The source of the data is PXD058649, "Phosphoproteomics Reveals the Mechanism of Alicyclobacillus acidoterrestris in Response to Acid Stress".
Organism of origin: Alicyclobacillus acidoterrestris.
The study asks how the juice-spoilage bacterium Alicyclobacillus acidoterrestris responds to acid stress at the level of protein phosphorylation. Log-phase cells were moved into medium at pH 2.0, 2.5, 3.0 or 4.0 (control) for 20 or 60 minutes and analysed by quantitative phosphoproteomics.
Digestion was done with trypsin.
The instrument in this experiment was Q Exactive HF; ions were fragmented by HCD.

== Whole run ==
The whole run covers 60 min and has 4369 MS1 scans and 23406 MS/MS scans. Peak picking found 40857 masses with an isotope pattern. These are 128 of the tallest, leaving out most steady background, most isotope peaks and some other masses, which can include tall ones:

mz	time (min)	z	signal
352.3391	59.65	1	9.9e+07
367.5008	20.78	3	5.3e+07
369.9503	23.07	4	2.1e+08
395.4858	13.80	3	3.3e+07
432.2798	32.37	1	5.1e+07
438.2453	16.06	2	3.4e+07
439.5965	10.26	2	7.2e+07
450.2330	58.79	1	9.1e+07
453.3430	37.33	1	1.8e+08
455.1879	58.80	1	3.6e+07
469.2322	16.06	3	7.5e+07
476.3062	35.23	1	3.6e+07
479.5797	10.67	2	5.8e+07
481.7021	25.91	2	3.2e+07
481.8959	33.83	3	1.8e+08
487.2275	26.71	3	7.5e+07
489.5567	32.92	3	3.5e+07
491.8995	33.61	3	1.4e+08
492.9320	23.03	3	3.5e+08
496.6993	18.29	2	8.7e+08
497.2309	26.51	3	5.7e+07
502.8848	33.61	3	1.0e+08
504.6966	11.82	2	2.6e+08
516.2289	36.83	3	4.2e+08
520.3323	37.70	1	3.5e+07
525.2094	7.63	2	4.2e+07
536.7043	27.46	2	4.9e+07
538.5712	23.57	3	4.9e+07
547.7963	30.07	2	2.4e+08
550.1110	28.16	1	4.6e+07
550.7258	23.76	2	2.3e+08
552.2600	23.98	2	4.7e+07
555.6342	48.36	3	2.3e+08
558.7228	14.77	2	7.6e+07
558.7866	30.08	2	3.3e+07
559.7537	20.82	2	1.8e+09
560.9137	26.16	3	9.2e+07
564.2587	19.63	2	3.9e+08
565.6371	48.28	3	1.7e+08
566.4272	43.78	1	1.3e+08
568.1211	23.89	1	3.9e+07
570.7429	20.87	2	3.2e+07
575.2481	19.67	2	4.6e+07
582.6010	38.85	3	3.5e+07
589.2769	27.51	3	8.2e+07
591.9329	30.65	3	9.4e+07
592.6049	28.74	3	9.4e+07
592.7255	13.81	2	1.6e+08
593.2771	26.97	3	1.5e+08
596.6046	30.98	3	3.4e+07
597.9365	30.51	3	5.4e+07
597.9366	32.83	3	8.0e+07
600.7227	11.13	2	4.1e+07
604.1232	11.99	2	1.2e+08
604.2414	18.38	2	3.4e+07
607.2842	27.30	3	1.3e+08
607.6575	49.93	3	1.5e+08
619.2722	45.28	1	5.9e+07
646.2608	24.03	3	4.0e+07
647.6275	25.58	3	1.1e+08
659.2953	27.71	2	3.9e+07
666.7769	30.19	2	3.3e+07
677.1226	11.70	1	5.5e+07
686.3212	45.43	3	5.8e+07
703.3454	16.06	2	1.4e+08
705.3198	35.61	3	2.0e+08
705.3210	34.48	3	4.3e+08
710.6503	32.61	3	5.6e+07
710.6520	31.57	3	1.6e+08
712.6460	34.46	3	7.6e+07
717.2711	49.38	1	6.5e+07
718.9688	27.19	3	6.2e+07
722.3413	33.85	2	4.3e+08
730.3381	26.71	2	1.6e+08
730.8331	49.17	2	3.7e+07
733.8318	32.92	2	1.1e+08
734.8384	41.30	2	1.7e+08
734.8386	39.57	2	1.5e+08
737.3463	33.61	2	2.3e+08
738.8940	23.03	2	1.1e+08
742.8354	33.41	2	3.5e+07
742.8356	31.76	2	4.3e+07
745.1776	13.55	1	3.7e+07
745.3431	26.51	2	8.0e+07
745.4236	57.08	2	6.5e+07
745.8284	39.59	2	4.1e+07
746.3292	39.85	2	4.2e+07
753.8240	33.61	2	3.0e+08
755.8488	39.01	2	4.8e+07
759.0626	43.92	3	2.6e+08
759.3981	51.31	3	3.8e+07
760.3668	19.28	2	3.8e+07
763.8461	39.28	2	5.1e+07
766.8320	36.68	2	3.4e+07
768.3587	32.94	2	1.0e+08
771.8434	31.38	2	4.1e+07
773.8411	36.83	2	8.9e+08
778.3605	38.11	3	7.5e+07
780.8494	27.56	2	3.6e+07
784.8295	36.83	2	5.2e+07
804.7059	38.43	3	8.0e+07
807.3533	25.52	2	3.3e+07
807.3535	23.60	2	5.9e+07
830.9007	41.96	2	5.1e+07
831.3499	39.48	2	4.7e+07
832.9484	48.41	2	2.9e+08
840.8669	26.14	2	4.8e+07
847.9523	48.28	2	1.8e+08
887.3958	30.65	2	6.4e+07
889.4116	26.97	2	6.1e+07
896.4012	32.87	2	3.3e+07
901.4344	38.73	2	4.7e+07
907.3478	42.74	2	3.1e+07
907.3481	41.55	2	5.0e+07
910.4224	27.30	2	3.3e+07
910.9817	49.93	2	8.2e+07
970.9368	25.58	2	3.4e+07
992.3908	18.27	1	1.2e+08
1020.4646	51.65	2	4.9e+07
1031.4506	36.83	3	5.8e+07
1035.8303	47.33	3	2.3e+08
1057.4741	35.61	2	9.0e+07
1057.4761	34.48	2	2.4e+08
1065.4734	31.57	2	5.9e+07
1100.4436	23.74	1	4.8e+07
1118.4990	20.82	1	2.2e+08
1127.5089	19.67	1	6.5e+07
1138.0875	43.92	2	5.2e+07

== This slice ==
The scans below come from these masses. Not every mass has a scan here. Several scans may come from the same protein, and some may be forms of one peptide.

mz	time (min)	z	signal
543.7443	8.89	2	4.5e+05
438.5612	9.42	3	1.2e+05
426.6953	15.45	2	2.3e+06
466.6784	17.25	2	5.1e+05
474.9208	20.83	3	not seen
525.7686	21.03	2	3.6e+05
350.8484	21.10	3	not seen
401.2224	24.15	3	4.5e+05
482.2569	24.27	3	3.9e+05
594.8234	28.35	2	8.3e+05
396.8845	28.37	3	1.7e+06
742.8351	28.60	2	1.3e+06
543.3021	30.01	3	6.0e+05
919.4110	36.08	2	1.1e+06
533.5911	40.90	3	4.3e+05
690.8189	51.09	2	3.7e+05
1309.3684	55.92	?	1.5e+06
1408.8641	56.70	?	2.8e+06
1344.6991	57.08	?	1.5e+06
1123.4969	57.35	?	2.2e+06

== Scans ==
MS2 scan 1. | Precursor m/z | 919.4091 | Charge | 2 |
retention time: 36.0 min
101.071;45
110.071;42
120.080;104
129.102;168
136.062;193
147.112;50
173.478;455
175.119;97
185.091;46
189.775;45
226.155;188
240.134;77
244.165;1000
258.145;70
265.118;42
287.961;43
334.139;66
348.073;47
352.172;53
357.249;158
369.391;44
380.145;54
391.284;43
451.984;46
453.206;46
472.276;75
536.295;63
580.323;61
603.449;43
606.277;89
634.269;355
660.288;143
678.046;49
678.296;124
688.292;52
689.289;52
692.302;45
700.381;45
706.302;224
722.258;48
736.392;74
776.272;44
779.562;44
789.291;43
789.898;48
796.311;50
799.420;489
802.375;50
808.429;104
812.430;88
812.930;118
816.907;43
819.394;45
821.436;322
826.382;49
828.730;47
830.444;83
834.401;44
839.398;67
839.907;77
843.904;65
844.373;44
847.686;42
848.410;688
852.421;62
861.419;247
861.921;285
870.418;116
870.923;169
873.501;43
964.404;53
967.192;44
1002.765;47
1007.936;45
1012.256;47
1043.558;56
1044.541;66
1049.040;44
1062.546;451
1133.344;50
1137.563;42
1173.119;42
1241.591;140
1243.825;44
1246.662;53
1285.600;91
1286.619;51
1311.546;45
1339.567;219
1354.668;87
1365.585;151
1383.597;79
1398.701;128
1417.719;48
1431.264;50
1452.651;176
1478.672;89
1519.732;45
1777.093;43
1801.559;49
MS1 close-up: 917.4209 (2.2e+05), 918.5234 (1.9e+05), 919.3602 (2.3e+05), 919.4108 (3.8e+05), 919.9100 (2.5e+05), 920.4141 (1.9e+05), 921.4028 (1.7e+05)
Identified fragments: 147.112 -> y1+, 244.165 -> y2+, 357.249 -> y3+, 472.276 -> y4+, 736.392 -> y6+, 1062.546 -> y9+, 1246.662 -> y11+, 776.272 -> b6+, 129.102 -> y1-H2O+, 226.155 -> y2-H2O+, 1044.541 -> y9-H2O+, 678.296 -> b6-H3PO4+, 1383.597 -> b12-H3PO4+, 692.302 -> b12-H3PO4++, 870.418 -> prec-H3PO4++, 380.145 -> internal TYD, 706.302 -> internal PTQTYD, 101.071 -> Q immonium, 870.923 -> prec-H3PO4++ isotope
What it could be:
- T(ph)SRS(ph)AIPTQTYDIPK (0.45)
- T(ph)S(ph)RSAIPTQTYDIPK (0.30)
- TS(ph)RS(ph)AIPTQTYDIPK (0.20)
Positional isomers that this scan does not fully resolve.
Source protein: Phosphotransferase (K1I37_04645, T0BGA7)

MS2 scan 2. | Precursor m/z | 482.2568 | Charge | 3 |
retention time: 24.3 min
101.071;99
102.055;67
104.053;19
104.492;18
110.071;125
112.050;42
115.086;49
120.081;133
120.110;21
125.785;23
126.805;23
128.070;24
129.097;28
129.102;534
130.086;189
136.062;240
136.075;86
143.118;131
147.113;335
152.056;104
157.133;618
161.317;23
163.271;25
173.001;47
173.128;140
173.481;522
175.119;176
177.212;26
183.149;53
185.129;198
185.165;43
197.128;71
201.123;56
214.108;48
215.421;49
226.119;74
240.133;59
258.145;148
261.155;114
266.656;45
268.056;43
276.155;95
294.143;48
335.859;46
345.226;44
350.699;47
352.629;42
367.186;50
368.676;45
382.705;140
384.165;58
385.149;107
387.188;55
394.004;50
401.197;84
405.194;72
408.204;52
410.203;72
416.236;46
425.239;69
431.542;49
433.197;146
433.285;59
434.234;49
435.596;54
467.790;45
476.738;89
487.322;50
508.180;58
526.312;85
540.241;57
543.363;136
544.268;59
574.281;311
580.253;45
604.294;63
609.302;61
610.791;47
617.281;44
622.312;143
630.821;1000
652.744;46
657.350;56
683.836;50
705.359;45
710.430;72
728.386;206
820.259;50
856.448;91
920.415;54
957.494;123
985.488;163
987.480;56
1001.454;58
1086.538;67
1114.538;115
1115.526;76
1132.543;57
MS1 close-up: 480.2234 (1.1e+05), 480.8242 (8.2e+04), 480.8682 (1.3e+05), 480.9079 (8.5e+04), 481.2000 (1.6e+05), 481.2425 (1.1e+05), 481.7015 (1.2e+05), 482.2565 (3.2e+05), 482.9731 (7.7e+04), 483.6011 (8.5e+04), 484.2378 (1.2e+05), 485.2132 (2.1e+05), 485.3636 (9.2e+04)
Identified fragments: 147.113 -> y1+, 276.155 -> y2+, 405.194 -> y3+, 604.294 -> y5+, 920.415 -> y8+, 574.281 -> y10++, 630.821 -> y11++, 185.129 -> b2+, 710.430 -> b7+, 129.102 -> y1-H2O+, 130.086 -> y1-NH3+, 258.145 -> y2-H2O+, 387.188 -> y3-H2O+, 622.312 -> y11-NH3++, 157.133 -> a2+, 101.071 -> Q immonium, 102.055 -> E immonium, 104.053 -> M immonium
What it could be:
- ALLARANMAQEEK (0.99)
Source protein: Enoyl-[acyl-carrier-protein] reductase FabL (fabL, T0C564)

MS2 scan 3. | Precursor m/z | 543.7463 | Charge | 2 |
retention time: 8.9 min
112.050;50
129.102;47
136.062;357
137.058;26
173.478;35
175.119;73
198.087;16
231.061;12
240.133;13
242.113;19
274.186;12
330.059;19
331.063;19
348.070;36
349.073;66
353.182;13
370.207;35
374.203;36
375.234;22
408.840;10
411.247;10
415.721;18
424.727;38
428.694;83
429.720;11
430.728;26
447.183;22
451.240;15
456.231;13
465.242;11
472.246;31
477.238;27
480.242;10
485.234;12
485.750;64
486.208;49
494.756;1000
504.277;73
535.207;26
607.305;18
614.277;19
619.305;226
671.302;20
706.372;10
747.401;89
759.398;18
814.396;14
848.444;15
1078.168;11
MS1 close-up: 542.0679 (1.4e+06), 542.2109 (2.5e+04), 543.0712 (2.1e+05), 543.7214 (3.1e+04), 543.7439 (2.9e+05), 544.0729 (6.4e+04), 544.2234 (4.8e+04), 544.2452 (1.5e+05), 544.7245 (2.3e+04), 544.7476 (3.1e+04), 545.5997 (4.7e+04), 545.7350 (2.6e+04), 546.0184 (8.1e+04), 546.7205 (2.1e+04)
Identified fragments: 175.119 -> y1+, 274.186 -> y2+, 375.234 -> y3+, 504.277 -> y4+, 619.305 -> y5+, 747.401 -> y6+, 374.203 -> y6++, 848.444 -> y7+, 424.727 -> y7++, 415.721 -> y7-H2O++, 451.240 -> y8-H2O++, 242.113 -> b3-H3PO4+, 370.207 -> b4-H3PO4+, 485.234 -> b5-H3PO4+, 614.277 -> b6-H3PO4+, 814.396 -> b8-H3PO4+, 494.756 -> prec-H3PO4++
What it could be:
- S(ph)ATKDETVR (0.85)
- SAT(ph)KDETVR (0.10)
Positional isomers that this scan does not fully resolve.
Source protein: Large ribosomal subunit assembly factor BipA (typA, T0BQD3)

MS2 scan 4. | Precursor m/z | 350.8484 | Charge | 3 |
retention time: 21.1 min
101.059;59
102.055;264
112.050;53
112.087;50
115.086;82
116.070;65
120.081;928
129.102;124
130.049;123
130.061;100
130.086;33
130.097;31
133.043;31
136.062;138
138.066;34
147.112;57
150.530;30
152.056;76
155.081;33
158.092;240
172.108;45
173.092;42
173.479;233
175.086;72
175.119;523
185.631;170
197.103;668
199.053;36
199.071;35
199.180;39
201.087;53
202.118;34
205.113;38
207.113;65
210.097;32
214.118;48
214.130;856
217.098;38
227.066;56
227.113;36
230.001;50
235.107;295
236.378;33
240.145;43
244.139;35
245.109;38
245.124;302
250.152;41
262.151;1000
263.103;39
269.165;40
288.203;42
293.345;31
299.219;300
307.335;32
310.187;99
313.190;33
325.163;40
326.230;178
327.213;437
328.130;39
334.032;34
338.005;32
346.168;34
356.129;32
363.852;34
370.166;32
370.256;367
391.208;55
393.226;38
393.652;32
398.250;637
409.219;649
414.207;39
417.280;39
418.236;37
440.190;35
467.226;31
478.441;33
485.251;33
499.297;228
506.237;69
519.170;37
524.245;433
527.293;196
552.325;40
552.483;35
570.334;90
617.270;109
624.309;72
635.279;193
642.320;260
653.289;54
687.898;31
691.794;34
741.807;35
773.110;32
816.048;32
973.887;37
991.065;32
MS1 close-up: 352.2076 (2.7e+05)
Identified fragments: 175.119 -> y1+, 262.151 -> y2+, 409.219 -> y3+, 205.113 -> y3++, 524.245 -> y4+, 653.289 -> y5+, 214.130 -> b2+, 327.213 -> b3+, 398.250 -> b4+, 527.293 -> b5+, 642.320 -> b6+, 158.092 -> y1-NH3+, 244.139 -> y2-H2O+, 245.124 -> y2-NH3+, 391.208 -> y3-H2O+, 506.237 -> y4-H2O+, 635.279 -> y5-H2O+, 197.103 -> b2-NH3+, 310.187 -> b3-NH3+, 624.309 -> b6-H2O+, 299.219 -> a3+, 370.256 -> a4+, 499.297 -> a5+, 173.092 -> internal AE-CO, 201.087 -> internal AE, 207.113 -> internal FS-CO, 217.098 -> internal FS-H2O, 235.107 -> internal FS, 263.103 -> internal DF, 102.055 -> E immonium, 112.087 -> R-NH3 immonium, 120.081 -> F immonium
What it could be:
- GRIAEDFSR (0.99)
Source protein: Glutamine--fructose-6-phosphate aminotransferase [isomerizing] (glmS, T0BZX0)

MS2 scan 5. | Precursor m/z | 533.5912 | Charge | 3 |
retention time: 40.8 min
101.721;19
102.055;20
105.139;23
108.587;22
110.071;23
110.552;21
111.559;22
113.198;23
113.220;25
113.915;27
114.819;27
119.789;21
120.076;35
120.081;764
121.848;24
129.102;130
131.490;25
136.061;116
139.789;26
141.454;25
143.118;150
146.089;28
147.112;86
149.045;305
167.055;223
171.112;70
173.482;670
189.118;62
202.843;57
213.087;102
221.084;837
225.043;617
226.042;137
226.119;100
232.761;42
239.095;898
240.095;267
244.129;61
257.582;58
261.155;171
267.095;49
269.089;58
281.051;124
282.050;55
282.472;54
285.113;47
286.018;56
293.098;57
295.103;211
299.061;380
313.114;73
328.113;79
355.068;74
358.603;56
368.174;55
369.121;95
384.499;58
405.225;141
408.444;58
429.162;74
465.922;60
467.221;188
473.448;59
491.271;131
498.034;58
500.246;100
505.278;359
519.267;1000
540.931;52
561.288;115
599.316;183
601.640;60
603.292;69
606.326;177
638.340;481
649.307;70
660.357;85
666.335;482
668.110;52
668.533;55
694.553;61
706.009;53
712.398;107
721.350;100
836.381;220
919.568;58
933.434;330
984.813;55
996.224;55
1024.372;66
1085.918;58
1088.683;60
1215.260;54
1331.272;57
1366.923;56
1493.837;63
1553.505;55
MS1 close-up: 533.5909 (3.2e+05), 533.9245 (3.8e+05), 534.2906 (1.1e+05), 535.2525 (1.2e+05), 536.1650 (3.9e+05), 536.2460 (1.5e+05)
Identified fragments: 147.112 -> y1+, 261.155 -> y2+, 505.278 -> y4+, 606.326 -> y5+, 721.350 -> y6+, 836.381 -> y7+, 933.434 -> y8+, 467.221 -> y8++, 405.225 -> b3+, 519.267 -> b4+, 666.335 -> b5+, 129.102 -> y1-H2O+, 244.129 -> y2-NH3+, 649.307 -> b5-NH3+, 491.271 -> a4+, 638.340 -> a5+, 328.113 -> internal PDD, 429.162 -> internal PDDT, 120.081 -> F immonium
What it could be:
- RTFNFPDDTPFNK (0.99)
Source protein: Uncharacterized protein (K1I37_21205, T0BTJ8)

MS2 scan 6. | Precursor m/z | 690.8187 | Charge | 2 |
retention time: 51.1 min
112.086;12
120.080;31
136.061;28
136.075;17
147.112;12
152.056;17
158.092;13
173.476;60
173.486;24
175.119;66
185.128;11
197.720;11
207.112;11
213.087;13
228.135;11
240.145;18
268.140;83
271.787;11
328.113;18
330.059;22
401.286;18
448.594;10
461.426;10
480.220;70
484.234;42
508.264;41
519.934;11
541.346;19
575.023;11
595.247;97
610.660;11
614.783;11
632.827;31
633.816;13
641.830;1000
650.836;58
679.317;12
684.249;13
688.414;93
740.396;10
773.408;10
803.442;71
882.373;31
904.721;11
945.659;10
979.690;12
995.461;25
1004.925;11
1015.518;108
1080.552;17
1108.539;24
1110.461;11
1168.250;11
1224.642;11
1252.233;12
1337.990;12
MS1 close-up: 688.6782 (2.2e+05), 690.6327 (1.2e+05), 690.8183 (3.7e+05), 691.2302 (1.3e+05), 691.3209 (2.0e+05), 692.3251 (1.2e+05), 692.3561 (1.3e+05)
Identified fragments: 175.119 -> y1+, 401.286 -> y3+, 268.140 -> b2+, 480.220 -> b4+, 595.247 -> b5+, 158.092 -> y1-NH3+, 541.346 -> y5-H3PO4+, 688.414 -> y6-H3PO4+, 803.442 -> y7-H3PO4+, 1015.518 -> y9-H3PO4+, 508.264 -> y9-H3PO4++, 882.373 -> b8-H3PO4+, 995.461 -> b9-H3PO4+, 1108.539 -> b10-H3PO4+, 240.145 -> a2+, 641.830 -> prec-H3PO4++, 213.087 -> internal PD, 328.113 -> internal PDD, 112.086 -> R-NH3 immonium, 120.080 -> F immonium
What it could be:
- (pyro)-QRPDDFAS(ph)LLR (0.95)
Source protein: Flagellar M-ring protein (fliF, T0C0X1)

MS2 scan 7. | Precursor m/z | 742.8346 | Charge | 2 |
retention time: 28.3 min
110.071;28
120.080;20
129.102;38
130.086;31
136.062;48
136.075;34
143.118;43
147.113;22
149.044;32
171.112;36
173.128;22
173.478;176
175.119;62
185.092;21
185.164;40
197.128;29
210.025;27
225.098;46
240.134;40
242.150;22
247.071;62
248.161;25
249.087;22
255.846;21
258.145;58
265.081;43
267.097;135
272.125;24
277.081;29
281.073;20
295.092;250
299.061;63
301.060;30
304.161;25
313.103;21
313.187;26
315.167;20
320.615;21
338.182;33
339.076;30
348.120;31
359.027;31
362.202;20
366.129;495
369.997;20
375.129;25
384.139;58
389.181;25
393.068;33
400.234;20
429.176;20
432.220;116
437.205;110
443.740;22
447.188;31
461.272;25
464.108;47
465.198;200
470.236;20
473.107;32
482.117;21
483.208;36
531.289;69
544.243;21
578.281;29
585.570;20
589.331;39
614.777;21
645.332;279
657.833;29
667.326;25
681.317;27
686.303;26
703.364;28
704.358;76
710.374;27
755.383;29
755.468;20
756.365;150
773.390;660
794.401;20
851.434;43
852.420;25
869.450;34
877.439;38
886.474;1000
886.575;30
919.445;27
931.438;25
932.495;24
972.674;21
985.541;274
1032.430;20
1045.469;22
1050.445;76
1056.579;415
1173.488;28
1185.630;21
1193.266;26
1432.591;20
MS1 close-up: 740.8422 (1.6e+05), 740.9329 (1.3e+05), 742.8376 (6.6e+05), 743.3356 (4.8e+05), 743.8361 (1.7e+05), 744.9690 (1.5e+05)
Identified fragments: 175.119 -> y1+, 304.161 -> y2+, 432.220 -> y3+, 531.289 -> y4+, 645.332 -> y5+, 773.390 -> y6+, 886.474 -> y7+, 443.740 -> y7++, 985.541 -> y8+, 1056.579 -> y9+, 1185.630 -> y10+, 755.383 -> y6-H2O+, 756.365 -> y6-NH3+, 869.450 -> y7-NH3+, 143.118 -> internal AV-CO, 171.112 -> internal AV, 242.150 -> internal IQ, 470.236 -> internal QNVQ
What it could be:
- MS(ph)EAVIQNVQER with an M+1 precursor (0.99)
Source protein: Ribosome-recycling factor (frr, T0BZL1)

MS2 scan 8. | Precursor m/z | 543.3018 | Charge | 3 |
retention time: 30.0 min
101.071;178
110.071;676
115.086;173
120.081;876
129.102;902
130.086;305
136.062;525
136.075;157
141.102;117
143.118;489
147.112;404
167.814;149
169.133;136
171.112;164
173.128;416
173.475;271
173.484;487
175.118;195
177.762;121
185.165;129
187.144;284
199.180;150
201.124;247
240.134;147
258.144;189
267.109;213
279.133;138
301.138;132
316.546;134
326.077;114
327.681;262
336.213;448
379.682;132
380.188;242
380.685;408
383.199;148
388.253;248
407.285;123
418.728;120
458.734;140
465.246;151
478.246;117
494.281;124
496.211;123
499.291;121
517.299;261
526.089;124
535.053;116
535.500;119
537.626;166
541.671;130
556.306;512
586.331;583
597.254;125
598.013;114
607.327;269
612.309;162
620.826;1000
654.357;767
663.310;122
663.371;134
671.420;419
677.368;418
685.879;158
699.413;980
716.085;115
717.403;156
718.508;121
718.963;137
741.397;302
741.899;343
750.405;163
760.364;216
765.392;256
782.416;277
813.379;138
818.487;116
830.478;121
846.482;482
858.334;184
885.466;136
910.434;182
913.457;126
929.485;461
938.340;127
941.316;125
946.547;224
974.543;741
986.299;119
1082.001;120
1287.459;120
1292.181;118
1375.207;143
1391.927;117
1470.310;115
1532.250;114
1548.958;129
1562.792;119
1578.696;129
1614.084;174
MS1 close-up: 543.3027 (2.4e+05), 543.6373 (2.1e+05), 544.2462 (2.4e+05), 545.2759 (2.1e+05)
Identified fragments: 147.112 -> y1+, 388.253 -> y3+, 517.299 -> y4+, 654.357 -> y5+, 327.681 -> y5++, 782.416 -> y6+, 929.485 -> y7+, 465.246 -> y7++, 586.331 -> b5+, 699.413 -> b6+, 846.482 -> b7+, 974.543 -> b8+, 556.306 -> b9++, 620.826 -> b10++, 677.368 -> b11++, 741.397 -> b12++, 129.102 -> y1-H2O+, 130.086 -> y1-NH3+, 258.144 -> y2-NH3+, 499.291 -> y4-H2O+, 765.392 -> y6-NH3+, 383.199 -> y6-NH3++, 612.309 -> b10-NH3++, 187.144 -> a2+, 671.420 -> a6+, 818.487 -> a7+, 946.547 -> a8+, 537.626 -> prec-NH3+++, 173.128 -> internal SI-CO, 201.124 -> internal SI, 267.109 -> internal HE, 101.071 -> Q immonium, 110.071 -> H immonium, 120.081 -> F immonium, 741.899 -> b12++ isotope
What it could be:
- TLRQSIFQHELQK (0.99)
Source protein: Uncharacterized protein (K1I37_21205, T0BTJ8)

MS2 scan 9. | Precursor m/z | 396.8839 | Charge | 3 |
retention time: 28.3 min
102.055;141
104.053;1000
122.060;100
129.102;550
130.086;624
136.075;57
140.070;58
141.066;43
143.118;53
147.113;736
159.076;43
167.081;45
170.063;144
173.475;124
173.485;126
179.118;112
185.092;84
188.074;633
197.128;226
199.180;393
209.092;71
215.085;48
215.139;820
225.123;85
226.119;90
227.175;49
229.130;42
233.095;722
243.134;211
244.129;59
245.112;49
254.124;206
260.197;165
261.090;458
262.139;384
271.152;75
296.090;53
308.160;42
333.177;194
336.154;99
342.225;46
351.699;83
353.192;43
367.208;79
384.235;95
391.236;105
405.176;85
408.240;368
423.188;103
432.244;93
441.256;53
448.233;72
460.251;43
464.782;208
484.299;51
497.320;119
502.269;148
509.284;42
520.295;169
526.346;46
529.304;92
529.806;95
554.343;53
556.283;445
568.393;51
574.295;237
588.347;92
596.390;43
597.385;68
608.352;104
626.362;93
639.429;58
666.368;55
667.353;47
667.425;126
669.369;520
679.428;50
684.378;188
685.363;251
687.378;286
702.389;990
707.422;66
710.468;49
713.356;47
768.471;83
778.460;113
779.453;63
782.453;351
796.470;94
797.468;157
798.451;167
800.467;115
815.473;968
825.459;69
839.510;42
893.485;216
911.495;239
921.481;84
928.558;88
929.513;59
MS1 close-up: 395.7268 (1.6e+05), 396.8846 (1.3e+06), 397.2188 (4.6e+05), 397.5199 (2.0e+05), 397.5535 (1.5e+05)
Identified fragments: 147.113 -> y1+, 262.139 -> y2+, 333.177 -> y3+, 432.244 -> y4+, 588.347 -> y5+, 702.389 -> y6+, 351.699 -> y6++, 815.473 -> y7+, 408.240 -> y7++, 928.558 -> y8+, 464.782 -> y8++, 529.304 -> y9++, 261.090 -> b2+, 129.102 -> y1-H2O+, 130.086 -> y1-NH3+, 244.129 -> y2-H2O+, 245.112 -> y2-NH3+, 684.378 -> y6-H2O+, 685.363 -> y6-NH3+, 797.468 -> y7-H2O+, 798.451 -> y7-NH3+, 520.295 -> y9-H2O++, 233.095 -> a2+, 199.180 -> internal LI-CO, 215.139 -> internal EL-CO, 225.123 -> internal EL-H2O, 227.175 -> internal LI, 243.134 -> internal EL, 271.152 -> internal NR, 384.235 -> internal INR, 441.256 -> internal NRVA, 497.320 -> internal LINR, 102.055 -> E immonium, 104.053 -> M immonium, 529.806 -> y9++ isotope
What it could be:
- MELINRVADK (0.99)
Source protein: HU family DNA-binding protein (K1I37_01380, A0A9E6ZJ73)

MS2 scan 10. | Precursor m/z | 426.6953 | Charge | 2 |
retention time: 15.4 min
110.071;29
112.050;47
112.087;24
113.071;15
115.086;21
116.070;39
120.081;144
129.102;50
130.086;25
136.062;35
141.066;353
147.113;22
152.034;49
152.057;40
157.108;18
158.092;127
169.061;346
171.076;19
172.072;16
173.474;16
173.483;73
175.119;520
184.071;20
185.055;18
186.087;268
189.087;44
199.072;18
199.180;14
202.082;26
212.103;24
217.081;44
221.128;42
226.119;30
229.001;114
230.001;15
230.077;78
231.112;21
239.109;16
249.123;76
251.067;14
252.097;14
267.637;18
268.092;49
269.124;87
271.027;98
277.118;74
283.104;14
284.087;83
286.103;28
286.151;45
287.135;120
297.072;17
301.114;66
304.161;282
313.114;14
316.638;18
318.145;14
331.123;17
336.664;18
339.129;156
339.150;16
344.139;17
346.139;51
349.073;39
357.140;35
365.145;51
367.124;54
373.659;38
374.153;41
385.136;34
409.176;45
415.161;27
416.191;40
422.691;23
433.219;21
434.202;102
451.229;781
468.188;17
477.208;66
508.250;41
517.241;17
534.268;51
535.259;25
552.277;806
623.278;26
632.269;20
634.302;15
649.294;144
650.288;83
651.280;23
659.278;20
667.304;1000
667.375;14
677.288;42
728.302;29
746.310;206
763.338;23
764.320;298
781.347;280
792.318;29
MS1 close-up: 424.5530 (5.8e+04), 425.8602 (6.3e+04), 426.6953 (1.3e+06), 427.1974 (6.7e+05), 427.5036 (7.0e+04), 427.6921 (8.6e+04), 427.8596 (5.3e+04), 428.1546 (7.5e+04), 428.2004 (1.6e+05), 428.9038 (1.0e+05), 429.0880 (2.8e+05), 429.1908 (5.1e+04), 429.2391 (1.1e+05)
Identified fragments: 175.119 -> y1+, 304.161 -> y2+, 451.229 -> y3+, 552.277 -> y4+, 667.304 -> y5+, 781.347 -> y6+, 186.087 -> b2+, 301.114 -> b3+, 157.108 -> y1-H2O+, 286.151 -> y2-H2O+, 287.135 -> y2-NH3+, 433.219 -> y3-H2O+, 434.202 -> y3-NH3+, 534.268 -> y4-H2O+, 267.637 -> y4-H2O++, 649.294 -> y5-H2O+, 763.338 -> y6-H2O+, 764.320 -> y6-NH3+, 169.061 -> b2-NH3+, 283.104 -> b3-H2O+, 284.087 -> b3-NH3+, 385.136 -> b4-NH3+, 158.092 -> a2+, 189.087 -> internal DT-CO, 199.072 -> internal DT-H2O, 202.082 -> internal ND-CO, 217.081 -> internal DT, 221.128 -> internal TF-CO, 230.077 -> internal ND, 231.112 -> internal TF-H2O, 249.123 -> internal TF, 277.118 -> internal FE, 313.114 -> internal NDT-H2O, 331.123 -> internal NDT, 112.087 -> R-NH3 immonium, 120.081 -> F immonium
What it could be:
- ANDTFER (0.99)
Source protein: Acyl carrier protein (acpP, T0CGH0)

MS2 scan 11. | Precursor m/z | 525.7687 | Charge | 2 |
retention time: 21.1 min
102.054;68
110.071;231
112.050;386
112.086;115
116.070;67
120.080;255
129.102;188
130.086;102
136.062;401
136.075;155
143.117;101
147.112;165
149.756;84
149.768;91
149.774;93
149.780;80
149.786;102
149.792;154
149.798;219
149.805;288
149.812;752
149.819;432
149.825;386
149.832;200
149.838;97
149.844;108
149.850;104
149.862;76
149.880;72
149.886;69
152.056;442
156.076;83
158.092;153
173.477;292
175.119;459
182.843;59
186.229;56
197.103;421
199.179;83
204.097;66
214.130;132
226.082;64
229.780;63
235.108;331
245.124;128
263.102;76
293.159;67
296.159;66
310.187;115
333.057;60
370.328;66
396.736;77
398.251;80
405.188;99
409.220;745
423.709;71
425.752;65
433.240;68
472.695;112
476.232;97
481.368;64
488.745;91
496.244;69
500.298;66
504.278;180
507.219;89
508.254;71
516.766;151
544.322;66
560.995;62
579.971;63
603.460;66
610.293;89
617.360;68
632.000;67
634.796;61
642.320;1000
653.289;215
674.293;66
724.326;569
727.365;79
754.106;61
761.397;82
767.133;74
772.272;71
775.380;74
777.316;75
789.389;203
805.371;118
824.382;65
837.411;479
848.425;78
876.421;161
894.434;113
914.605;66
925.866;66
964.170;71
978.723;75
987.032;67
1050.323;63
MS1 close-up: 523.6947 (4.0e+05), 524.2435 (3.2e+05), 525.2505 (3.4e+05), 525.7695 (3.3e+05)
Same neutral mass as scan 4, at another charge and at about the same time. Recurring here: that scan's b2+, b4+, b6+, y1+, y3+ and y5+.
Identified fragments: 175.119 -> y1+, 409.220 -> y3+, 653.289 -> y5+, 724.326 -> y6+, 837.411 -> y7+, 214.130 -> b2+, 398.251 -> b4+, 642.320 -> b6+, 789.389 -> b7+, 876.421 -> b8+, 158.092 -> y1-NH3+, 245.124 -> y2-NH3+, 507.219 -> y4-NH3+, 488.745 -> y8-NH3++, 197.103 -> b2-NH3+, 310.187 -> b3-NH3+, 761.397 -> a7+, 848.425 -> a8+, 516.766 -> prec-H2O++, 102.054 -> E immonium, 112.086 -> R-NH3 immonium, 120.080 -> F immonium
What it could be:
- GRIAEDFSR (0.99)
Source protein: Glutamine--fructose-6-phosphate aminotransferase [isomerizing] (glmS, T0BZX0)

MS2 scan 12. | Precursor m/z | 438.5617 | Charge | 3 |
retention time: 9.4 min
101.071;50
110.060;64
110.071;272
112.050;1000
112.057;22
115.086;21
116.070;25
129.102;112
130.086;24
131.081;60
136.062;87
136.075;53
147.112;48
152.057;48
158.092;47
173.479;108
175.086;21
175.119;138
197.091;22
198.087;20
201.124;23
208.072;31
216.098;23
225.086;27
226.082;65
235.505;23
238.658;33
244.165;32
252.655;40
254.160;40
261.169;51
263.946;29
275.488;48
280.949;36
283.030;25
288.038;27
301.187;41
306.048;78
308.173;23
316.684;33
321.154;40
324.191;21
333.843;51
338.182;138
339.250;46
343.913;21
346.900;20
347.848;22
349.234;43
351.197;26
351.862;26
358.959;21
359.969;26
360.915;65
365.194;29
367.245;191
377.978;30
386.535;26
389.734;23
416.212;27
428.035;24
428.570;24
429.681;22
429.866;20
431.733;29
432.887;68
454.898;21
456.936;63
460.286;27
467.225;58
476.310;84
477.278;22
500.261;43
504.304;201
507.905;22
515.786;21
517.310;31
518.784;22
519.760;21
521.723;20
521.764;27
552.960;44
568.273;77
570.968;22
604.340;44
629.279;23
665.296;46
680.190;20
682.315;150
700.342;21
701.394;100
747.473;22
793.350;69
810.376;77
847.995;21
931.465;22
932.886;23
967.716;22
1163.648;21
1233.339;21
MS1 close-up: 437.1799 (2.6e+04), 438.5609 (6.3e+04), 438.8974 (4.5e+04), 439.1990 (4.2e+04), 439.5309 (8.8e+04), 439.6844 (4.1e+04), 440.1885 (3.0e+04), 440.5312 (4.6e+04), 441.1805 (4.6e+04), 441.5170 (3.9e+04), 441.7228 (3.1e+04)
Identified fragments: 175.119 -> y1+, 338.182 -> y2+, 467.225 -> y3+, 568.273 -> y4+, 682.315 -> y5+, 810.376 -> y6+, 254.160 -> b2+, 367.245 -> b3+, 504.304 -> b4+, 252.655 -> b4++, 316.684 -> b5++, 158.092 -> y1-NH3+, 321.154 -> y2-NH3+, 793.350 -> y6-NH3+, 349.234 -> b3-H2O+, 308.173 -> b5-NH3++, 365.194 -> b6-NH3++, 339.250 -> a3+, 476.310 -> a4+, 432.887 -> prec-NH3+++, 101.071 -> Q immonium, 110.071 -> H immonium, 136.075 -> Y immonium
What it could be:
- RPIHQNTEYR (0.99)
Source protein: Uncharacterized protein (K1I37_21205, T0BTJ8)

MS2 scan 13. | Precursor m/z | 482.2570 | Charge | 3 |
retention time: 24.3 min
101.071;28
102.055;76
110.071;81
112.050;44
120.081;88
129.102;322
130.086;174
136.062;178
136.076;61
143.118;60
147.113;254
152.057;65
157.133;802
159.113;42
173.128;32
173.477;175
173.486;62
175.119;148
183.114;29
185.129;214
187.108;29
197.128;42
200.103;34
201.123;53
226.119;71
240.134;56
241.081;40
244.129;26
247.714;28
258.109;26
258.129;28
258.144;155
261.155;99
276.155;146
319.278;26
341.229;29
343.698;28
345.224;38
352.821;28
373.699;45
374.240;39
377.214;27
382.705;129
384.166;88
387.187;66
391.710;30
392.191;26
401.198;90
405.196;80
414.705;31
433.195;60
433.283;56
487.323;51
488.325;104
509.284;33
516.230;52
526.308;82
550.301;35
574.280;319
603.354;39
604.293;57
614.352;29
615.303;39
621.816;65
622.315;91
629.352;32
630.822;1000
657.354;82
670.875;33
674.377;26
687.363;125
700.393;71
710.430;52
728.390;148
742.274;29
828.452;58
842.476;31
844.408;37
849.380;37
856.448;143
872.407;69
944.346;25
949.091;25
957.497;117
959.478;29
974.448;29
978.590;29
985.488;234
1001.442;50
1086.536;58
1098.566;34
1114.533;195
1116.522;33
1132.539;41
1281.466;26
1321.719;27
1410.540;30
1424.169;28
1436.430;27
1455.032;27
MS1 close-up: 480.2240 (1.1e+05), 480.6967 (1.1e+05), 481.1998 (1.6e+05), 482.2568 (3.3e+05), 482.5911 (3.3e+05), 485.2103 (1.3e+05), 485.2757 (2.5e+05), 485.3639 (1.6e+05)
The same precursor as scan 2 and at about the same time. The peaks in common include that scan's b2+, b7+, y1+, y2+, y3+, y5+, y10++ and y11++.
Identified fragments: 147.113 -> y1+, 276.155 -> y2+, 405.196 -> y3+, 604.293 -> y5+, 849.380 -> y7+, 574.280 -> y10++, 630.822 -> y11++, 687.363 -> y12++, 185.129 -> b2+, 710.430 -> b7+, 129.102 -> y1-H2O+, 130.086 -> y1-NH3+, 258.144 -> y2-H2O+, 387.187 -> y3-H2O+, 516.230 -> y4-NH3+, 258.129 -> y4-H2O++, 621.816 -> y11-H2O++, 157.133 -> a2+, 200.103 -> internal AQ, 258.109 -> internal QE, 341.229 -> internal LAR, 101.071 -> Q immonium, 102.055 -> E immonium, 622.315 -> y11-H2O++ isotope
What it could be:
- ALLARANMAQEEK (0.99)
Source protein: Enoyl-[acyl-carrier-protein] reductase FabL (fabL, T0C564)

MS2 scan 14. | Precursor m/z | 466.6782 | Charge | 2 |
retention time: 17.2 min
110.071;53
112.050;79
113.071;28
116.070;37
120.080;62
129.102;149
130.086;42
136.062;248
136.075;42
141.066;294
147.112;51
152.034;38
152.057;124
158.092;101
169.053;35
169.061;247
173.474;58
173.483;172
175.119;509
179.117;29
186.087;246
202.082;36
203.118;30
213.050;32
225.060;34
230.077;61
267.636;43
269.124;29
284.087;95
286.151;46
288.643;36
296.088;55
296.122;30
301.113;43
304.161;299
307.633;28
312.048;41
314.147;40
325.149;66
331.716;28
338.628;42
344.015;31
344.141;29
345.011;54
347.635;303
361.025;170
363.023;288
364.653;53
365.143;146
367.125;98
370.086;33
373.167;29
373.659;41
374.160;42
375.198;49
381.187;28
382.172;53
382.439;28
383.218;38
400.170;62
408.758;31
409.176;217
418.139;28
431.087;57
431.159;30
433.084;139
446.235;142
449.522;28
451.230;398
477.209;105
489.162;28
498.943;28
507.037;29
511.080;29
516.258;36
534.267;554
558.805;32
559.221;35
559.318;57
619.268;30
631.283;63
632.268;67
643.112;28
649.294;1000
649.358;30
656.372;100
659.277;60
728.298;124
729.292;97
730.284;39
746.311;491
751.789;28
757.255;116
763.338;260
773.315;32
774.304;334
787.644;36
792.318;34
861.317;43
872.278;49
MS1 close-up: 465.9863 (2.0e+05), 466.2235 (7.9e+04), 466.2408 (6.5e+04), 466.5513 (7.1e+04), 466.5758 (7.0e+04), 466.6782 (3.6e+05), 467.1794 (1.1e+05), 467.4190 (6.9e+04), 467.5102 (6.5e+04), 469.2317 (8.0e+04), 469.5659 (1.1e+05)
Relative to scan 10, this peptide measures about 79.97 Da heavier. The peaks in common include that scan's b2+, b3+, y1+, y2+ and y3+. Shifted by that mass: that scan's y6+ to 861.317.
Identified fragments: 175.119 -> y1+, 304.161 -> y2+, 451.230 -> y3+, 861.317 -> y6+, 431.159 -> y6++, 186.087 -> b2+, 301.113 -> b3+, 286.151 -> y2-H2O+, 534.267 -> y4-H3PO4+, 267.636 -> y4-H3PO4++, 649.294 -> y5-H3PO4+, 325.149 -> y5-H3PO4++, 763.338 -> y6-H3PO4+, 382.172 -> y6-H3PO4++, 169.061 -> b2-NH3+, 284.087 -> b3-NH3+, 158.092 -> a2+, 120.080 -> F immonium
What it could be:
- ANDT(ph)FER (0.99)
Source protein: Acyl carrier protein (acpP, T0CGH0)

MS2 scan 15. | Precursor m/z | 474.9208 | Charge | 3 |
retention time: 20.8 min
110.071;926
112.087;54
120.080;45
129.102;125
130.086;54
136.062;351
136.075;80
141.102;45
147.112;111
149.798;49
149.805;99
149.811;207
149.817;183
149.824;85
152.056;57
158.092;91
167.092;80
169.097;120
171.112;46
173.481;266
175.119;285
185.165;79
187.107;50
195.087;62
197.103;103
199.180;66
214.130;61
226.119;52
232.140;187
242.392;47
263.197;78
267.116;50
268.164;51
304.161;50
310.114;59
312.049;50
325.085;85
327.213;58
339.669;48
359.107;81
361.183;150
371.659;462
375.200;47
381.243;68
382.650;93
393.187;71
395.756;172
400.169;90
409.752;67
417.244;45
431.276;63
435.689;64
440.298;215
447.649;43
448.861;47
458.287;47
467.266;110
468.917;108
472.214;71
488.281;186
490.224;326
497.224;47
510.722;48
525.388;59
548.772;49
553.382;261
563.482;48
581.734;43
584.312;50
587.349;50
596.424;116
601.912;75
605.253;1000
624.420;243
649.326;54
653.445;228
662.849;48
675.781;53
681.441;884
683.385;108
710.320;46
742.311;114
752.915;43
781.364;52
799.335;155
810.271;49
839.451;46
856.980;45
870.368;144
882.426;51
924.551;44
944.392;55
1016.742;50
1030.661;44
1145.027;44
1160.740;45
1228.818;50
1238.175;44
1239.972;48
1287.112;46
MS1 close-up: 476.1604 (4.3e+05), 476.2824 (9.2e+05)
Identified fragments: 175.119 -> y1+, 232.140 -> y2+, 361.183 -> y3+, 490.224 -> y4+, 605.253 -> y5+, 742.311 -> y6+, 371.659 -> y6++, 799.335 -> y7+, 400.169 -> y7++, 870.368 -> y8+, 435.689 -> y8++, 548.772 -> y10++, 214.130 -> b2+, 327.213 -> b3+, 440.298 -> b4+, 553.382 -> b5+, 624.420 -> b6+, 681.441 -> b7+, 409.752 -> b8++, 467.266 -> b9++, 158.092 -> y1-NH3+, 472.214 -> y4-H2O+, 197.103 -> b2-NH3+, 525.388 -> a5+, 596.424 -> a6+, 653.445 -> a7+, 468.917 -> prec-H2O+++, 167.092 -> internal GH-CO, 195.087 -> internal GH, 310.114 -> internal GHD, 110.071 -> H immonium, 112.087 -> R-NH3 immonium
What it could be:
- GRLLLAGHDEEGR (0.99)
Source protein: YojF family protein (K1I37_07015, T0BS16)

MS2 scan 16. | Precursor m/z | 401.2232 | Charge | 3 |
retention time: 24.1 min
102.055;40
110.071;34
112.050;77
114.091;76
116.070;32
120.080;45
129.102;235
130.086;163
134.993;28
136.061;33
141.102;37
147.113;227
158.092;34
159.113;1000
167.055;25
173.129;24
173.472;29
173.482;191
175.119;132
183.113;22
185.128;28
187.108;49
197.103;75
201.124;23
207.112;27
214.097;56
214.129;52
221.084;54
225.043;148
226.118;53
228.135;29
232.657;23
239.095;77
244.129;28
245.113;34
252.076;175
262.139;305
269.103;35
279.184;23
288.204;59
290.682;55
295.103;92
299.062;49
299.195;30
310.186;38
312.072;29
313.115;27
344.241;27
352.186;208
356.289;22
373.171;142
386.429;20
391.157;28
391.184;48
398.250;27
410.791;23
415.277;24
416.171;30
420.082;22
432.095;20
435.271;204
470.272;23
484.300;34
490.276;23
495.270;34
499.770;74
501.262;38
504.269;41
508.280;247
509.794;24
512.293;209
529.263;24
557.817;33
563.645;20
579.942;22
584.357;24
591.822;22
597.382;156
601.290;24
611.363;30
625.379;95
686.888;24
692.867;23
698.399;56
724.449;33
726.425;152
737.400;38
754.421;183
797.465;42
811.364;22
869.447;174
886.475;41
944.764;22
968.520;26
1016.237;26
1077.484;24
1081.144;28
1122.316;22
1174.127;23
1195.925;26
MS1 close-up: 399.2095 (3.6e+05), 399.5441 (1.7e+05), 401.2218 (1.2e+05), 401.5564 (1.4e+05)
Identified fragments: 147.113 -> y1+, 262.139 -> y2+, 391.184 -> y3+, 504.269 -> y4+, 508.280 -> y9++, 557.817 -> y10++, 187.108 -> b2+, 244.129 -> b3+, 584.357 -> b6+, 698.399 -> b7+, 129.102 -> y1-H2O+, 130.086 -> y1-NH3+, 245.113 -> y2-NH3+, 373.171 -> y3-H2O+, 601.290 -> y5-NH3+, 499.770 -> y9-NH3++, 226.118 -> b3-H2O+, 159.113 -> a2+, 398.250 -> internal GRLA, 102.055 -> E immonium
What it could be:
- SVGRLANLEDK (0.99)
Source protein: Glutamine--fructose-6-phosphate aminotransferase [isomerizing] (glmS, T0BZX0)

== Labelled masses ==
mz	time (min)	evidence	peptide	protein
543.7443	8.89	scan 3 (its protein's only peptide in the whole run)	S(ph)ATKDETVR (site uncertain)	typA (rests on one peptide)
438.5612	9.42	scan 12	RPIHQNTEYR	Uncharacterized protein (T0BTJ8)
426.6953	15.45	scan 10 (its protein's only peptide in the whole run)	ANDTFER	acpP (rests on one peptide)
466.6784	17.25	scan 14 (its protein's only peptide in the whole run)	ANDT(ph)FER	acpP (rests on one peptide)
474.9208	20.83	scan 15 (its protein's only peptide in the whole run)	GRLLLAGHDEEGR	YojF family protein (T0BS16) (rests on one peptide)
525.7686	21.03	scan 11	GRIAEDFSR	glmS
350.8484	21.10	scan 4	GRIAEDFSR	glmS
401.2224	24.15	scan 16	SVGRLANLEDK	glmS
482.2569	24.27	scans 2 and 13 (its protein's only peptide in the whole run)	ALLARANMAQEEK	fabL (rests on one peptide)
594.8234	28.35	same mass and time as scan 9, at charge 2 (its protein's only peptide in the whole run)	MELINRVADK	HU family DNA-binding protein (A0A9E6ZJ73) (rests on one peptide)
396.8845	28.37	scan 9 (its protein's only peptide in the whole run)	MELINRVADK	HU family DNA-binding protein (A0A9E6ZJ73) (rests on one peptide)
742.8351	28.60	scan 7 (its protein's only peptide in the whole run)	MS(ph)EAVIQNVQER with an M+1 precursor	frr (rests on one peptide)
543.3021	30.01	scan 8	TLRQSIFQHELQK	Uncharacterized protein (T0BTJ8)
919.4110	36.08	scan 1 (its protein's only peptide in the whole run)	T(ph)SRS(ph)AIPTQTYDIPK (site uncertain)	Phosphotransferase (T0BGA7) (rests on one peptide)
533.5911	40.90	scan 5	RTFNFPDDTPFNK	Uncharacterized protein (T0BTJ8)
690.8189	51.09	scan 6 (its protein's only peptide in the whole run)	(pyro)-QRPDDFAS(ph)LLR	fliF (rests on one peptide)
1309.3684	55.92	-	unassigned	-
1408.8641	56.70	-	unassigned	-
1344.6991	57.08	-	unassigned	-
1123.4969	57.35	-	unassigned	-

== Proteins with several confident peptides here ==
- Scans 4, 11 and 16: 2 peptides of Glutamine--fructose-6-phosphate aminotransferase [isomerizing] (glmS, T0BZX0). These scans cover residues 47-57 and 269-277 of its 609 residues.
- Scans 5, 8 and 12: 3 peptides of Uncharacterized protein (K1I37_21205, T0BTJ8). These scans cover residues 175-200 and 212-221 of its 310 residues.